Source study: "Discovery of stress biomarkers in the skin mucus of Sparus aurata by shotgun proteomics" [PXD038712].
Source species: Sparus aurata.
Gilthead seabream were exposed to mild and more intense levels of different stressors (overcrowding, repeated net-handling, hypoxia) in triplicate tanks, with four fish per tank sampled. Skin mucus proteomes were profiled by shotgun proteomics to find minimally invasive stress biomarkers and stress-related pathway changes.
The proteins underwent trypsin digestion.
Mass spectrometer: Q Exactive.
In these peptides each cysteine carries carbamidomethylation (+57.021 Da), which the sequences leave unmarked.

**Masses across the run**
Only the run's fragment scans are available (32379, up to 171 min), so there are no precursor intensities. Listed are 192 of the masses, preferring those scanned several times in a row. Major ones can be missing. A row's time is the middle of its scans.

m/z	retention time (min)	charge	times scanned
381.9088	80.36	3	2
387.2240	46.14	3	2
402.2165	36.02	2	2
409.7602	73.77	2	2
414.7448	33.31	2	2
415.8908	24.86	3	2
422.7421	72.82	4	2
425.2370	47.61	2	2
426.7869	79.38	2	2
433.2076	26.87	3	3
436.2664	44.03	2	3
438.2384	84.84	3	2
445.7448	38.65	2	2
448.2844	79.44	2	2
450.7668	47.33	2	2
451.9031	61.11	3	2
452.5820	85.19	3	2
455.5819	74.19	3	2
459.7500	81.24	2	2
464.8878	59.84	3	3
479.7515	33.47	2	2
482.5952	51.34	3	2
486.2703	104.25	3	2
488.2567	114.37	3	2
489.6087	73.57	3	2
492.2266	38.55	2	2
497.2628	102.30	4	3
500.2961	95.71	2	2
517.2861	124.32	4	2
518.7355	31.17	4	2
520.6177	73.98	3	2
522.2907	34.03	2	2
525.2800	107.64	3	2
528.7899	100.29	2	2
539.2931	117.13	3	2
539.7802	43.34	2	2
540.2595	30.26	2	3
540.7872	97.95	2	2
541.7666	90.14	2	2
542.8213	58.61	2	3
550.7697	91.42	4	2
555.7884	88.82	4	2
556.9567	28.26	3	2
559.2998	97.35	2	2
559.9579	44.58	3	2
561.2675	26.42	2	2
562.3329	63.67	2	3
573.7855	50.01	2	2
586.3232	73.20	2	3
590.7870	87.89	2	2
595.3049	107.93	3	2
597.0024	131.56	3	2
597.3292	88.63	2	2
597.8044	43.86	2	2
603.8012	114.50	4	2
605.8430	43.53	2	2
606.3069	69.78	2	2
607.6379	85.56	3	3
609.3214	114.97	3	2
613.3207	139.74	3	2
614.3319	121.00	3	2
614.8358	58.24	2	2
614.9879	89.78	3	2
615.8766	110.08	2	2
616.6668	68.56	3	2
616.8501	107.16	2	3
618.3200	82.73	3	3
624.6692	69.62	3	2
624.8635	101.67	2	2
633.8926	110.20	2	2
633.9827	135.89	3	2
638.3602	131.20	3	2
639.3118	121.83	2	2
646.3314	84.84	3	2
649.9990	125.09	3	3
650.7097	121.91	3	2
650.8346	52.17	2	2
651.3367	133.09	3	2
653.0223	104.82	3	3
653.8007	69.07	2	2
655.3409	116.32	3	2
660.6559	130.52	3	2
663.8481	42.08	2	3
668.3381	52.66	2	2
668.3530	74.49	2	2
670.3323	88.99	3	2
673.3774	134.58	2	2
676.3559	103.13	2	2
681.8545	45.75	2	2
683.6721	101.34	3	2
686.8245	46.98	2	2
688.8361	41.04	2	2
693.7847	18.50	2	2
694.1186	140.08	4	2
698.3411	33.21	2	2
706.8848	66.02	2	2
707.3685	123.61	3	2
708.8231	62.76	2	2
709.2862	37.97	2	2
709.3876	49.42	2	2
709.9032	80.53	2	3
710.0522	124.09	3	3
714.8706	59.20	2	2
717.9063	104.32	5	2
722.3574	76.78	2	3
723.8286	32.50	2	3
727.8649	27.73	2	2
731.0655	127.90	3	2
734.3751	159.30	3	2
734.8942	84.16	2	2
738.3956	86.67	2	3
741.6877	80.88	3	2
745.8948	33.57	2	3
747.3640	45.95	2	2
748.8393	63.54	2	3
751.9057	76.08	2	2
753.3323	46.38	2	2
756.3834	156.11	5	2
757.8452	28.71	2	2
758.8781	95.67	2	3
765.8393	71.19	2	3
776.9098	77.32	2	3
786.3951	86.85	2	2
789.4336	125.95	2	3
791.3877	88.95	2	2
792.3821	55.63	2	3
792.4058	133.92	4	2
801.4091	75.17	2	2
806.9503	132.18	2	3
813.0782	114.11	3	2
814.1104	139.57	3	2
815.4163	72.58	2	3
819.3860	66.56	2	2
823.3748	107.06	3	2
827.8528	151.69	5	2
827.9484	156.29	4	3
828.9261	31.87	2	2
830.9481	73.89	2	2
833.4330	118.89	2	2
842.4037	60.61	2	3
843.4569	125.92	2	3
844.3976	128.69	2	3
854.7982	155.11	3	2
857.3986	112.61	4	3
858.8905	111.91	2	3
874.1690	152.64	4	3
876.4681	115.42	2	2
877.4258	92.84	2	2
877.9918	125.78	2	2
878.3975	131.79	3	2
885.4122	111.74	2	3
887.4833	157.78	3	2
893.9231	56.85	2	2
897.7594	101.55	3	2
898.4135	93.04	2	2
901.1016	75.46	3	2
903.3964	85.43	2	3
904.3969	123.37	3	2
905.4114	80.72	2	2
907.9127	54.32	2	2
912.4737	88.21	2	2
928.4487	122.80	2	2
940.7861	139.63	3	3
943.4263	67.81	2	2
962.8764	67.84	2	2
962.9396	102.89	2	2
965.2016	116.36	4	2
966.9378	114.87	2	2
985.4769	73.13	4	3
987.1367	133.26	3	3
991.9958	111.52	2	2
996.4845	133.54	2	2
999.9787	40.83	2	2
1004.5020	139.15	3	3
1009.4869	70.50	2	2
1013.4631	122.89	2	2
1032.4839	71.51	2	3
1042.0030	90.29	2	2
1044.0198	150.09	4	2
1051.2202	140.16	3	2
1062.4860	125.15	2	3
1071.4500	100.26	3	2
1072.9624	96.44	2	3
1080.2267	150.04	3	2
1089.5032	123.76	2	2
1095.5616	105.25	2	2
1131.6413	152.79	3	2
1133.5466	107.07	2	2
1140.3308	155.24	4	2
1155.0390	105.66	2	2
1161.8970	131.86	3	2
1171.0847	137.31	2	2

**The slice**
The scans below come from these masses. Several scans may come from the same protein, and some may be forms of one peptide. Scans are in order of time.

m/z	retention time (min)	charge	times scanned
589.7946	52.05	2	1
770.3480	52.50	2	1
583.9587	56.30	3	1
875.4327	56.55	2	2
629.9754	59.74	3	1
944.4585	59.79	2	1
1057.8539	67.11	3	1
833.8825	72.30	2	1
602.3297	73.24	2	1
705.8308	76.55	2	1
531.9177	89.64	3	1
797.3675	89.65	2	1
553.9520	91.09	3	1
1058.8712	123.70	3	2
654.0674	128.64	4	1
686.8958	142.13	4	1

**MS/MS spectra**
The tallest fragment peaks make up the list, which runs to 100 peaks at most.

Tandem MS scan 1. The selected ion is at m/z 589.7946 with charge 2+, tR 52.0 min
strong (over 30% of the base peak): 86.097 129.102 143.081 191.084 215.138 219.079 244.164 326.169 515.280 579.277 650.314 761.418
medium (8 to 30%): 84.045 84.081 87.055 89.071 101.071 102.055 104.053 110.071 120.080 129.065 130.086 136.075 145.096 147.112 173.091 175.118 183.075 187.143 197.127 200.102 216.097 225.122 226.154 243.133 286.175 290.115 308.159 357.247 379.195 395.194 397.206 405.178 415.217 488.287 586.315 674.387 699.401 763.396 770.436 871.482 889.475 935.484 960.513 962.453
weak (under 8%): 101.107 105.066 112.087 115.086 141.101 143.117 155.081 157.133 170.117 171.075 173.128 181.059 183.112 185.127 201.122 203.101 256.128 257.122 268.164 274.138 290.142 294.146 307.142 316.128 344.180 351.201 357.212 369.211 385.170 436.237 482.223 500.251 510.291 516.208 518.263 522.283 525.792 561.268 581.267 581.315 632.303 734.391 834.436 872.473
Peptide candidates:
* SMAQSSVMLPK, strong
Protein: S-methyl-5'-thioadenosine phosphorylase (MTAP, A0A671X393)
Peak assignments: immonium Q-NH3 84.045; immonium K-NH3 84.081; immonium L/I 86.097; immonium Q 101.071; immonium K 101.107; immonium M 104.053; y1-H2O 129.102; y1-NH3 130.086; y1 147.112; a2 191.084; b2 219.079; y2-H2O 226.154; y2 244.164; int SSV-H2O 256.128; int SSV 274.138; b3 290.115; y3 357.247; int SSVM 405.178; y8-H2O++ 436.237; y4 488.287; y6 674.387; y7 761.418; y8 889.475; y9 960.513
Probably mixed in: EITALAPSTM(ox)K, charge 2, m/z 589.31; its peaks: b2 243.133; y2 294.146; b3 344.180; y3 395.194; b4 415.217; y4 482.223; y5 579.277; y6 650.314; y7 763.396; y8 834.436; y9 935.484

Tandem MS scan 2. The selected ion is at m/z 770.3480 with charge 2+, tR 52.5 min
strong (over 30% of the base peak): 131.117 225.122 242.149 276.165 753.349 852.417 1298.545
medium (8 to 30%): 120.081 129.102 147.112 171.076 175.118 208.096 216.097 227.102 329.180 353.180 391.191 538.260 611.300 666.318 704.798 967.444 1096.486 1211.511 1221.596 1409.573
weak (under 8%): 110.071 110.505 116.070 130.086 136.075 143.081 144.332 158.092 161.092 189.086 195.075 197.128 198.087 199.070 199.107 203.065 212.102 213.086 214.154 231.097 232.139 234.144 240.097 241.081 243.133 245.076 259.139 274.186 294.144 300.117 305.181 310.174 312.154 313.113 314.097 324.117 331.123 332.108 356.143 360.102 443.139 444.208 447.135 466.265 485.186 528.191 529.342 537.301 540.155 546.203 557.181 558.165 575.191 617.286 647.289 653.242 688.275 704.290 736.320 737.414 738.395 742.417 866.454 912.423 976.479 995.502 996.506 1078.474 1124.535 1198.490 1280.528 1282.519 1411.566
Peptide candidates:
* LQSDEDVSQFDTR, very strong
Protein: Ribosomal protein S6 kinase beta-2 (RPS6KB2, A0A671V0C7)
Peak assignments: immonium F 120.081; y1-NH3 158.092; y1 175.118; int QS-H2O 198.087; int SD 203.065; a2 214.154; int QS 216.097; b2-NH3 225.122; b2 242.149; int DE 245.076; y2-NH3 259.139; y2 276.165; b3-NH3 312.154; int QSD-H2O 313.113; int SDE-H2O 314.097; b3 329.180; int QSD 331.123; int SDE 332.108; int DED 360.102; y3 391.191; b4 444.208; int SDED 447.135; y4 538.260; y5 666.318; b6 688.275; y12-H2O++ 704.798; y6-NH3 736.320; y6 753.349; y7 852.417; y8 967.444; y9-H2O 1078.474; y9 1096.486; y10 1211.511; y11-H2O 1280.528; y11 1298.545; y12-NH3 1409.573

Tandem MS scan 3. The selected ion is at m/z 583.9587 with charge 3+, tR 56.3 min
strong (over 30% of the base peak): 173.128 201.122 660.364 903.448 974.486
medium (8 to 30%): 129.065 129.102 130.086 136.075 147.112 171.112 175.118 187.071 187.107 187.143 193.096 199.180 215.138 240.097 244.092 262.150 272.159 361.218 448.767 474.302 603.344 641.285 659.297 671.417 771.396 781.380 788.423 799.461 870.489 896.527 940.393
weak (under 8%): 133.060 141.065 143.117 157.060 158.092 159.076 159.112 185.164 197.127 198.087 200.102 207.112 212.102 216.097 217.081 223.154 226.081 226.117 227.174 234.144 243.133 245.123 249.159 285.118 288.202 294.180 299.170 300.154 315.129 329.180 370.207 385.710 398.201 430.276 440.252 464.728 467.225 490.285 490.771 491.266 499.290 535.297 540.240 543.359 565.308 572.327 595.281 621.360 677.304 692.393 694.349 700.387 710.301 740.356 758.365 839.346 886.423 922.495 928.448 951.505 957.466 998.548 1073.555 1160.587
Peptide candidates:
* SLAGSSSSVADQGELVSR, very strong
Protein: Eukaryotic translation elongation factor 1 delta b (guanine nucleotide exchange protein) (EEF1D, A0A671VTI6)
Peak assignments: int AG 129.065; int VA-CO 143.117; y1-NH3 158.092; int AD-CO 159.076; int SV-CO 159.112; int VA 171.112; a2 173.128; y1 175.118; int AD 187.071; int SV 187.107; int AGS-H2O 198.087; b2 201.122; int EL-CO 215.138; int AGS 216.097; int EL 243.133; int DQ 244.092; y2-NH3 245.123; y2 262.150; b3 272.159; int GEL 300.154; int ADQ 315.129; b4 329.180; y3 361.218; y7-H2O++ 385.710; b5-H2O 398.201; y4 474.302; y5 603.344; b8-H2O 659.297; y6 660.364; b8 677.304; b9-H2O 758.365; y7-NH3 771.396; y7 788.423; y8-NH3 886.423; y8 903.448; y9-NH3 957.466; y9 974.486; y10 1073.555; y11 1160.587

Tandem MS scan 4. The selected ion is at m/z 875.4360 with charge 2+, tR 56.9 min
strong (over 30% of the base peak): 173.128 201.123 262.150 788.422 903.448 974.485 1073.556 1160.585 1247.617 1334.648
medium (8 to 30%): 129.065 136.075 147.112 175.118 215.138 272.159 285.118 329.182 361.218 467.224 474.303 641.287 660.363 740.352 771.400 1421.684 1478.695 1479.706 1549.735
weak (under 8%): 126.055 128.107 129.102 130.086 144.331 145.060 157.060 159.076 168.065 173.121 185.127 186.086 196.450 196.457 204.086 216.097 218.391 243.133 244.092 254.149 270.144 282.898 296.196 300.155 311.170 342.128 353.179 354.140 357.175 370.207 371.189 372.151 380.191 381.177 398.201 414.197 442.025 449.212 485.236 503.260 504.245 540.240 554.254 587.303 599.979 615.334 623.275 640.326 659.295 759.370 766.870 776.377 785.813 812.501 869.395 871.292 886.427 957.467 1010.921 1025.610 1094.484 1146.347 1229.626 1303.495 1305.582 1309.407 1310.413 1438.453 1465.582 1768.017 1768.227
Same neutral mass as scan 3, at another charge. The peaks in common include that scan's y3, y4, y6, y7, y8, y9, y10 and y11.
Peptide candidates:
* SLAGSSSSVADQGELVSR, very strong
Protein: Eukaryotic translation elongation factor 1 delta b (guanine nucleotide exchange protein) (EEF1D, A0A671VTI6)
Peak assignments: int AG 129.065; int GS 145.060; a2 173.128; y1 175.118; int LA 185.127; int QG 186.086; b2 201.123; int EL-CO 215.138; int AGS 216.097; int EL 243.133; int DQ 244.092; b3-H2O 254.149; y2 262.150; b3 272.159; int GEL 300.155; b4-H2O 311.170; b4 329.182; y3 361.218; int ADQG 372.151; b5-H2O 398.201; int VADQ 414.197; y4 474.303; b6-H2O 485.236; b8-H2O 659.295; y6 660.363; y7-NH3 771.400; b9 776.377; y7 788.422; y8-NH3 886.427; y8 903.448; y9-NH3 957.467; y9 974.485; y10 1073.556; y11 1160.585; y12 1247.617; y13 1334.648; y14 1421.684; y15 1478.695; y15 M+1 1479.706; y16 1549.735

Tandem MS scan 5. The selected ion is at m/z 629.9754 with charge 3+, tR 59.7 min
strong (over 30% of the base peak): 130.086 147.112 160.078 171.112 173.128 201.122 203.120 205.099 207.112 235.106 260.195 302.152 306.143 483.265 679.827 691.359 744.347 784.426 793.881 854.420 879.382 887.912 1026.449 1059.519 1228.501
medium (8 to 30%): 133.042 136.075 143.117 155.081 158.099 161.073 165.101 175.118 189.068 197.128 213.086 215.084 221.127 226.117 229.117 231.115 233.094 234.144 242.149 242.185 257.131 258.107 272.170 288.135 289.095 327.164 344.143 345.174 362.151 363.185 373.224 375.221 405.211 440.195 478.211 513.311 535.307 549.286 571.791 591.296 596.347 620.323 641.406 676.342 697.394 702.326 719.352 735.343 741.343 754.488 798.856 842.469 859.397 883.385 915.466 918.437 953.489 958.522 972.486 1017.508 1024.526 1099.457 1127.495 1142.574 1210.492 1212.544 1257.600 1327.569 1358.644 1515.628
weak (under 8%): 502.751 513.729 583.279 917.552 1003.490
Peptide candidates:
* IGMVETDGQDRPVDDIK, very strong
Protein: Peptidyl-prolyl cis-trans isomerase (PPIL1, A0A671XT14)
Peak assignments: y1-NH3 130.086; a2 143.117; y1 147.112; b2 171.112; y2-H2O 242.185; y2 260.195; int GMV 288.135; b3 302.152; int DDI 344.143; y3 375.221; y10++ 571.791; y12++ 679.827; y13-H2O++ 735.343; y13++ 744.347; y14++ 793.881; y7 842.469; y15++ 859.397; y16++ 887.912; y10 1142.574; y11 1257.600; y12 1358.644
Probably mixed in: MTFCQLDESK, charge 2, m/z 629.78; its peaks: b2 233.094; y2 234.144; y3 363.185; y4 478.211; y5 591.296; y6 719.352; y7 879.382; y8 1026.449; y9 1127.495

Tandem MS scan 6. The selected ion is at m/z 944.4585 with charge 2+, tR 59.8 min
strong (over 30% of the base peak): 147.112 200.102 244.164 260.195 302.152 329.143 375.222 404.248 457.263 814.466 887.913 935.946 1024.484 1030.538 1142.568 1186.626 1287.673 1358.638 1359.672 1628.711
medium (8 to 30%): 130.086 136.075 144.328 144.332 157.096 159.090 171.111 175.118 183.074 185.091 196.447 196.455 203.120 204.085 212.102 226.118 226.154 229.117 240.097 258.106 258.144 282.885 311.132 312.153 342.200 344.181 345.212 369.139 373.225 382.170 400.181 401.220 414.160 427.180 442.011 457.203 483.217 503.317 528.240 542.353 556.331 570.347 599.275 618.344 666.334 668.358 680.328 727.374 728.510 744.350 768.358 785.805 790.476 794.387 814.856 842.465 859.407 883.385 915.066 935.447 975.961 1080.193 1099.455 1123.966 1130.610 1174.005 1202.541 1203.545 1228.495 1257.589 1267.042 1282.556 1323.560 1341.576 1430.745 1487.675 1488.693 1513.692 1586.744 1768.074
Same neutral mass as scan 5, in a different charge state and at about the same time. The peaks in common include scan 5's y3, y7, y10, y11, y12, y13++, y15++ and y16++.
Peptide candidates:
* IGMVETDGQDRPVDDIK, very strong
Protein: Peptidyl-prolyl cis-trans isomerase (PPIL1, A0A671XT14)
Peak assignments: y1-NH3 130.086; y1 147.112; b2 171.111; y2 260.195; b3 302.152; int PVD 312.153; a4 373.225; y3 375.222; b4 401.220; int PVDD 427.180; y6-H2O 668.358; y13++ 744.350; b15++ 814.856; y7 842.465; y15++ 859.407; y16++ 887.913; parent-H2O++ 935.447; parent-NH3++ 935.946; y10 1142.568; b11 1202.541; b11 M+1 1203.545; y11 1257.589; b12-NH3 1282.556; y12 1358.638; y13 1487.675; b14 1513.692; y14 1586.744; b15 1628.711

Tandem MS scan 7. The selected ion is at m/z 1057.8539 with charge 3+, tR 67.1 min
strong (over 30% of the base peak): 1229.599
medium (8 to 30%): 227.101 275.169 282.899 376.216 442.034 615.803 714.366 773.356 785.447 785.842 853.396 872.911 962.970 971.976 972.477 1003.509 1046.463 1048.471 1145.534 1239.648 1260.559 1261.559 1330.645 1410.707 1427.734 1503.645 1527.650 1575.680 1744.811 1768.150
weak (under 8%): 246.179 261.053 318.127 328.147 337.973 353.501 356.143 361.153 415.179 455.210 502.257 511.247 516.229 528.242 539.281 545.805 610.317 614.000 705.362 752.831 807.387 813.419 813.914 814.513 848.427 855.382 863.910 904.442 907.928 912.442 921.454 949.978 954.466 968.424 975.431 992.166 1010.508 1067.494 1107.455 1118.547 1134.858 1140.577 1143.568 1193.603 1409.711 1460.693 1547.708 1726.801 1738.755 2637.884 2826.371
Peptide candidates:
* KKPTTQTPEEVTSPTSETPEPVAMETEVK, strong
Protein: Eukaryotic translation initiation factor 5B (eif5b, A0A671UB71)
Peak assignments: int PE 227.101; y2 246.179; int TSE 318.127; int TPE 328.147; int PEE 356.143; int PTSE 415.179; int PEEV 455.210; y9++ 502.257; int PTSET 516.229; int PVAME 528.242; b13-H2O++ 705.362; b13++ 714.366; b7 785.447; y7 807.387; b15++ 813.419; b15++ M+1 813.914; b16-NH3++ 848.427; y16-H2O++ 863.910; y16++ 872.911; b17-H2O++ 912.442; b17++ 921.454; b18-H2O++ 962.970; b18++ 971.976; b18++ M+1 972.477; y9 1003.509; b10 1140.577; y21++ 1145.534; y11 1229.599; b11 1239.648; y12 1330.645; b13-H2O 1409.711; b13-NH3 1410.707; b13 1427.734; y16-H2O 1726.801; y16 1744.811

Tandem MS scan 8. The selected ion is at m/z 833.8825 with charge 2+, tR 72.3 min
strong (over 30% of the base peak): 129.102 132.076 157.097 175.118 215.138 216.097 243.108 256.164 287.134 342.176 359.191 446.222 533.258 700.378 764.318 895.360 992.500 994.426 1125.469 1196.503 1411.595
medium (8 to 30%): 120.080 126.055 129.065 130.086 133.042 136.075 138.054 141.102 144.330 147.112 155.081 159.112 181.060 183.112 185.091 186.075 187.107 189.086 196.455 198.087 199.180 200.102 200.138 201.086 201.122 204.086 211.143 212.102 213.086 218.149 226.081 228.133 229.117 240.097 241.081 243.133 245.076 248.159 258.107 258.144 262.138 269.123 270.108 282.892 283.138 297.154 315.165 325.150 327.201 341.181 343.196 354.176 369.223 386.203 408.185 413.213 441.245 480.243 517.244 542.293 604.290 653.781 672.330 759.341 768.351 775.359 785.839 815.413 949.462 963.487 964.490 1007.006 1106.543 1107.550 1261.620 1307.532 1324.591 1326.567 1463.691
Peptide candidates:
* GVVSQAMVMCASSPDK, very strong
Protein: Aminoacyl tRNA synthetase complex interacting multifunctional protein 1a (AIMP1, A0A671WZG6)
Peak assignments: a2 129.102; y1-NH3 130.086; immonium C(cam) 133.042; y1 147.112; b2 157.097; b3 256.164; y2 262.138; int SQA-H2O 269.123; int SQA 287.134; int VSQ-H2O 297.154; int VSQ 315.165; y3-H2O 341.181; b4 343.196; y3 359.191; int VSQA 386.203; y4 446.222; y5 533.258; b6 542.293; y6 604.290; y12-H2O++ 653.781; y7 764.318; y8 895.360; y9 994.426; y10 1125.469; y11 1196.503; y12-NH3 1307.532; y13 1411.595

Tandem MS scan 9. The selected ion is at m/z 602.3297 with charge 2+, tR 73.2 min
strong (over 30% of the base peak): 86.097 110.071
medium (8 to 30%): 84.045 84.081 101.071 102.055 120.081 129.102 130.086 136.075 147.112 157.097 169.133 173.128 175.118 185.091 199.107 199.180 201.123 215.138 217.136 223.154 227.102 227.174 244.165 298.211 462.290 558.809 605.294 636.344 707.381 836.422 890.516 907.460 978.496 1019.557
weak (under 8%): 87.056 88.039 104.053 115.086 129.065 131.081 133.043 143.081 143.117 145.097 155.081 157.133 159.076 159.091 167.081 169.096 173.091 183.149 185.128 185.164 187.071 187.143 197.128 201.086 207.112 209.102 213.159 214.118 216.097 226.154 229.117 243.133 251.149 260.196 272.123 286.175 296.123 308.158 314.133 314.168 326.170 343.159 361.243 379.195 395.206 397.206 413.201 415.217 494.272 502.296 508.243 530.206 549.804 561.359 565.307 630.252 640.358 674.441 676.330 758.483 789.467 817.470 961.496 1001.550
Peptide candidates:
* SPETDIVTTLK, very strong
Protein: Eukaryotic translation initiation factor 5B (eif5b, A0A671UB71)
Peak assignments: immonium E-H2O 84.045; immonium K-NH3 84.081; immonium L/I 86.097; immonium D 88.039; immonium E 102.055; y1-H2O 129.102; y1-NH3 130.086; y1 147.112; a2 157.097; b2-H2O 167.081; b2 185.091; y2 260.196; b3-H2O 296.123; b3 314.133; y3 361.243; y4 462.290; b5 530.206; y10-H2O++ 549.804; y10++ 558.809; y5 561.359; y6 674.441; y7 789.467; y8 890.516; y9-H2O 1001.550; y9 1019.557

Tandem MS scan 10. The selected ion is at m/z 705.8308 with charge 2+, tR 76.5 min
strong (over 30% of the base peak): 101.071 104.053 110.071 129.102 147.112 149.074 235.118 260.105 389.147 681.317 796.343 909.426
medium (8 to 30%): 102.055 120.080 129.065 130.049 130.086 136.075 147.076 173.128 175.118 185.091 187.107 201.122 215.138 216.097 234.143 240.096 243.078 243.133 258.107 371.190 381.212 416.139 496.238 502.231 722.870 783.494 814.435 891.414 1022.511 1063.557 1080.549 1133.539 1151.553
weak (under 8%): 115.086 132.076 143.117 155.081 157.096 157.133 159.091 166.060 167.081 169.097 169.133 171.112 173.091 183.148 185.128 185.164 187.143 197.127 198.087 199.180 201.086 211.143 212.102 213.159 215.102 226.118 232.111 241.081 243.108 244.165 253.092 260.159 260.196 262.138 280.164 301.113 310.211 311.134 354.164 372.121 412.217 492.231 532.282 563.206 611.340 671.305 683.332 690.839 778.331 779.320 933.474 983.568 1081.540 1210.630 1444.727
Peptide candidates:
* MQELLN(deam)GQDFSK, very strong
Protein: EH domain-containing protein 1 (EHD1, A0A671WGY5)
Peak assignments: immonium Q 101.071; immonium E 102.055; immonium M 104.053; immonium F 120.080; y1-H2O 129.102; y1-NH3 130.086; y1 147.112; int EL-CO 215.138; a2 232.111; y2 234.143; int QE-H2O 240.096; b2-NH3 243.078; int EL 243.133; int QE 258.107; b2 260.105; int N(deam)GQ 301.113; int QEL 371.190; b3-NH3 372.121; y3 381.212; b3 389.147; int N(deam)GQD 416.139; y4 496.238; b4 502.231; y6 681.317; y7-H2O 778.331; y7-NH3 779.320; y7 796.343; y8-H2O 891.414; y8 909.426; y9 1022.511; y10-H2O 1133.539; y10 1151.553

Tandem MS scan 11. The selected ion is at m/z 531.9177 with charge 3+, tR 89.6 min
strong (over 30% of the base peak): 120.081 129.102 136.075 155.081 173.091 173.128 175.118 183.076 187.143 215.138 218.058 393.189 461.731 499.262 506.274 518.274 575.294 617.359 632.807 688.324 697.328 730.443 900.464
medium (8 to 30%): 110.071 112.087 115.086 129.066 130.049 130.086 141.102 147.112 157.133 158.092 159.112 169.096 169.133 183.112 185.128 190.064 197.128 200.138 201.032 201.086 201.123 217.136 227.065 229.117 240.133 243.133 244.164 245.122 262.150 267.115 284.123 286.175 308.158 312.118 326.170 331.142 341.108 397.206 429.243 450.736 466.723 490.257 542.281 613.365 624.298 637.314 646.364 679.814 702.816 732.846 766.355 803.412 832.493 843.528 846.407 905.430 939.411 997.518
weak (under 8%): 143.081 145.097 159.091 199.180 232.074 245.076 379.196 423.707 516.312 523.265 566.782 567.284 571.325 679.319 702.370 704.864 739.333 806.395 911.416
Peptide candidates:
* EAEDNIREMLMSR, very strong
Protein: Prefoldin subunit 1 (PFDN1, A0A671TU49)
Peak assignments: immonium R-NH3 112.087; y1-NH3 158.092; a2 173.091; y1 175.118; b2-H2O 183.076; b2 201.086; y2-NH3 245.122; y2 262.150; b3-H2O 312.118; y3 393.189; y7++ 461.731; int DNIR 499.262; y4 506.274; y8++ 518.274; y9-NH3++ 566.782; y9-NH3++ M+1 567.284; y9++ 575.294; y10-NH3++ 624.298; y10++ 632.807; y5 637.314; y11-H2O++ 688.324; y11++ 697.328; y12++ 732.846; y6 766.355; y7-NH3 905.430; b8-H2O 939.411
Probably mixed in: GCILTLVER, charge 2, m/z 530.79; its peaks: b2 218.058; b3 331.142; y4 516.312; y5 617.359; y6 730.443; y7 843.528

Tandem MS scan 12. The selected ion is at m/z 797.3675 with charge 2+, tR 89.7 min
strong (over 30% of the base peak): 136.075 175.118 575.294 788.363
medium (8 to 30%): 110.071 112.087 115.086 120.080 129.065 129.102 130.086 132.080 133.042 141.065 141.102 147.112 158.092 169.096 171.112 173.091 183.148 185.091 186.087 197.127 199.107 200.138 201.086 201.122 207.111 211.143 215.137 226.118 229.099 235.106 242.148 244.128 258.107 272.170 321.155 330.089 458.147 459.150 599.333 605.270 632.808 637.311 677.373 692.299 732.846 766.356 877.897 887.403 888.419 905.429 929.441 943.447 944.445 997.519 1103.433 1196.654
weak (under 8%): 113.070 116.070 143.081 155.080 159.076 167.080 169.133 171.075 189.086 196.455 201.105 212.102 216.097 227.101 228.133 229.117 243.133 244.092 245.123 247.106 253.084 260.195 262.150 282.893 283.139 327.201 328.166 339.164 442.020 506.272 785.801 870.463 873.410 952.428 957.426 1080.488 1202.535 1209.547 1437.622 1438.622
Same neutral mass as scan 11, in a different charge state and at about the same time. Recurring here: that scan's y1, y2, y4, y5, y6, y9++, y10++ and y12++.
Peptide candidates:
* EAEDNIREMLMSR, strong
Protein: Prefoldin subunit 1 (PFDN1, A0A671TU49)
Peak assignments: immonium R-NH3 112.087; y1-NH3 158.092; a2 173.091; y1 175.118; b2 201.086; y2-NH3 245.123; y2 262.150; y4 506.272; y9++ 575.294; y10++ 632.808; y5 637.311; y12++ 732.846; y6 766.356; parent-H2O++ 788.363; y7-NH3 905.429; b8 957.426

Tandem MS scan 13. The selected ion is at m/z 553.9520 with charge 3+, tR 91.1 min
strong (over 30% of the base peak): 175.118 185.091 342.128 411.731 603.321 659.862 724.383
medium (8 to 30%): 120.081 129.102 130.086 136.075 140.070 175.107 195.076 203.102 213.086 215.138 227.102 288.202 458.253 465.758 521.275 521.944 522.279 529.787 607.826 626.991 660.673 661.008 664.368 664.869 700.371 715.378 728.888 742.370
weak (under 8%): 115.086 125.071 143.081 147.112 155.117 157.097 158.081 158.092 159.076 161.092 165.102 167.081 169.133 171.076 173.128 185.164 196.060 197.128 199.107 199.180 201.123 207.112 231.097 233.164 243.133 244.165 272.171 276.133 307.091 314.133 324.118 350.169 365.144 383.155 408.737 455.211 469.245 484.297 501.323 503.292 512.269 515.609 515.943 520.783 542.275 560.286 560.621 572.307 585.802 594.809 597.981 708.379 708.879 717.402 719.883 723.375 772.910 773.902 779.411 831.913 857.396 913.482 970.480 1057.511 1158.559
Peptide candidates:
* DPELFQNVSEGLRR, very strong
Protein: EH domain-containing protein 1 (EHD1, A0A671WGY5)
Peak assignments: immonium F 120.081; y1-NH3 158.092; y1 175.118; a2 185.091; b2-H2O 195.076; int PE-CO 199.107; b2 213.086; int EL-CO 215.138; int PE 227.102; int EL 243.133; int FQ 276.133; a3 314.133; b3-H2O 324.118; b3 342.128; y7++ 408.737; b4 455.211; y8++ 465.758; y4-NH3 484.297; y4 501.323; y13+++ 515.609; y13+++ M+1 515.943; y9-H2O++ 520.783; y9-NH3++ 521.275; y9++ 529.787; y10-NH3++ 594.809; y10++ 603.321; y11++ 659.862; y6-NH3 700.371; y12-H2O++ 715.378; y6 717.402; y12++ 724.383; y13++ 772.910; y8-NH3 913.482

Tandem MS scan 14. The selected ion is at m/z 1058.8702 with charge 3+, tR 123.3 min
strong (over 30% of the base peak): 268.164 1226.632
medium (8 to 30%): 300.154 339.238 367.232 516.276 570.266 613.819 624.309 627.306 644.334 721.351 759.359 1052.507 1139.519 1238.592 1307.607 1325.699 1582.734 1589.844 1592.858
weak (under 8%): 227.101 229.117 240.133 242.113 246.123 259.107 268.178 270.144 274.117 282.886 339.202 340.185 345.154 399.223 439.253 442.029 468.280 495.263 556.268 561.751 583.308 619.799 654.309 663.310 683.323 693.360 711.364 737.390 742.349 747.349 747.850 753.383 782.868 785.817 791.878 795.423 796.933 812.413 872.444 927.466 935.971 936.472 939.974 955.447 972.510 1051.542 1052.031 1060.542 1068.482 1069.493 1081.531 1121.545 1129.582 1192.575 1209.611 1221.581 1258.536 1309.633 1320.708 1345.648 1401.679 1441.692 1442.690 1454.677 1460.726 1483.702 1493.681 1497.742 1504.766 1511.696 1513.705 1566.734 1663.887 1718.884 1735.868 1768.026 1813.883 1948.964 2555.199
Peptide candidates: unknown

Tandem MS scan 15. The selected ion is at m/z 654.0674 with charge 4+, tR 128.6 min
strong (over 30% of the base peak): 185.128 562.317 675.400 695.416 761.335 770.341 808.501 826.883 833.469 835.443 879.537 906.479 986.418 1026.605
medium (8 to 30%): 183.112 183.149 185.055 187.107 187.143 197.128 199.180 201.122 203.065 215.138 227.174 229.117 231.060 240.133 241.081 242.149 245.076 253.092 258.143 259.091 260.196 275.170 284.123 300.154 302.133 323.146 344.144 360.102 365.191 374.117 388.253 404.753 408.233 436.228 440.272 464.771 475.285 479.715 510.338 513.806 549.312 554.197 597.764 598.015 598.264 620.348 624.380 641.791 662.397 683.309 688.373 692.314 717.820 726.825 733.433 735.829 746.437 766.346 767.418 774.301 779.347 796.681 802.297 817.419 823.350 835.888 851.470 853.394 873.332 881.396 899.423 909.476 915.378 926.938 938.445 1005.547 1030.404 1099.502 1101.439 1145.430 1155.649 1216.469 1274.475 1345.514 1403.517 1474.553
Peptide candidates:
* LADVDHDGYLDDEEFALANHLIK, very strong
Protein: EH domain-containing protein 1 (EHD1, A0A671WGY5)
Peak assignments: b2 185.128; y3++ 187.143; y2 260.196; b3 300.154; int ANH 323.146; int LDD 344.144; int DDE 360.102; int NHL 365.191; int DEE 374.117; y7++ 404.753; int LANH 436.228; y8++ 440.272; y4 510.338; y9++ 513.806; y5 624.380; y6 695.416; y7 808.501; b8 823.350; y8 879.537; b9 986.418; y9 1026.605; b10 1099.502; y10 1155.649

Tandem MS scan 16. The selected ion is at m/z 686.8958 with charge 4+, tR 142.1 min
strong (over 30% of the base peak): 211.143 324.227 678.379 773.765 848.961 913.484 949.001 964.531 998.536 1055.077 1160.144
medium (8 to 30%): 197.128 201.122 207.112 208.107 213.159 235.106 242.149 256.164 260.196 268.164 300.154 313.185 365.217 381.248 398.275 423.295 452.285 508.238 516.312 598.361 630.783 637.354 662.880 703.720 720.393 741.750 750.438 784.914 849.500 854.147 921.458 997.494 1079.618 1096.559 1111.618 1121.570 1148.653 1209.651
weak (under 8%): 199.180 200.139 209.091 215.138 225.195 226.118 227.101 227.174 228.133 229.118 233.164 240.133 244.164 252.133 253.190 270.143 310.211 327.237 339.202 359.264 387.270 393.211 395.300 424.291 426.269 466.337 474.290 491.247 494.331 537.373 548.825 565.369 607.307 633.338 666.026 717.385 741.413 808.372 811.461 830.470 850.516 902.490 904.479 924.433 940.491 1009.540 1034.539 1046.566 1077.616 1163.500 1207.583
Peptide candidates:
* ALAGLPLLVAEKEDEVPVLRDELVR, very strong
Protein: Eukaryotic translation initiation factor 5B (eif5b, A0A671UB71)
Peak assignments: int VP 197.128; int LL-CO 199.180; int EV-CO 201.122; int LP 211.143; int LV 213.159; int LL 227.174; int EV 229.118; int LAG 242.149; b3 256.164; int GLP 268.164; int VAE 300.154; int PVL 310.211; b4 313.185; int LPL 324.227; int AGLP 339.202; int GLPL 381.248; y3 387.270; a5 398.275; int PLLV 423.295; b5 426.269; int PLLVA 494.331; y4 516.312; y9++ 548.825; y10++ 598.361; y11++ 662.880; y17+++ 666.026; y18+++ 703.720; y12++ 720.393; y19+++ 741.413; y19+++ M+1 741.750; y20+++ 773.765; y13++ 784.914; y21+++ 811.461; y22+++ 830.470; y14++ 848.961; y23+++ 854.147; y15-H2O++ 904.479; y15++ 913.484; y16-NH3++ 940.491; y16++ 949.001; y17++ 998.536; y18-NH3++ 1046.566; y18++ 1055.077; y9-NH3 1079.618; y19++ 1111.618; y20++ 1160.144

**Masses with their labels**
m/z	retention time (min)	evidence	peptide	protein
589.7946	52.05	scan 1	SMAQSSVMLPK	MTAP
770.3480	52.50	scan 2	LQSDEDVSQFDTR	RPS6KB2
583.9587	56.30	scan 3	SLAGSSSSVADQGELVSR	EEF1D
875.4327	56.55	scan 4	SLAGSSSSVADQGELVSR	EEF1D
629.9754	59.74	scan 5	IGMVETDGQDRPVDDIK	PPIL1
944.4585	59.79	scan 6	IGMVETDGQDRPVDDIK	PPIL1
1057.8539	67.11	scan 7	KKPTTQTPEEVTSPTSETPEPVAMETEVK	eif5b
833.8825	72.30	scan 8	GVVSQAMVMCASSPDK	AIMP1
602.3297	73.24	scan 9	SPETDIVTTLK	eif5b
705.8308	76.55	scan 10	MQELLN(deam)GQDFSK	EHD1
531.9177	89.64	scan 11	EAEDNIREMLMSR	PFDN1
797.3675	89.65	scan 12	EAEDNIREMLMSR	PFDN1
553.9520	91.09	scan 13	DPELFQNVSEGLRR	EHD1
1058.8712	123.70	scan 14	unknown	-
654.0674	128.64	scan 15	LADVDHDGYLDDEEFALANHLIK	EHD1
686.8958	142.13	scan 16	ALAGLPLLVAEKEDEVPVLRDELVR	eif5b

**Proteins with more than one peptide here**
- Scans 7, 9 and 16: 3 peptides of Eukaryotic translation initiation factor 5B (eif5b, A0A671UB71). These scans cover residues 282-310, 579-589 and 753-777 of its 1032 residues.
- Scans 10, 13 and 15: 3 peptides of EH domain-containing protein 1 (EHD1, A0A671WGY5). These scans cover residues 9-22, 354-365 and 482-504 of its 532 residues.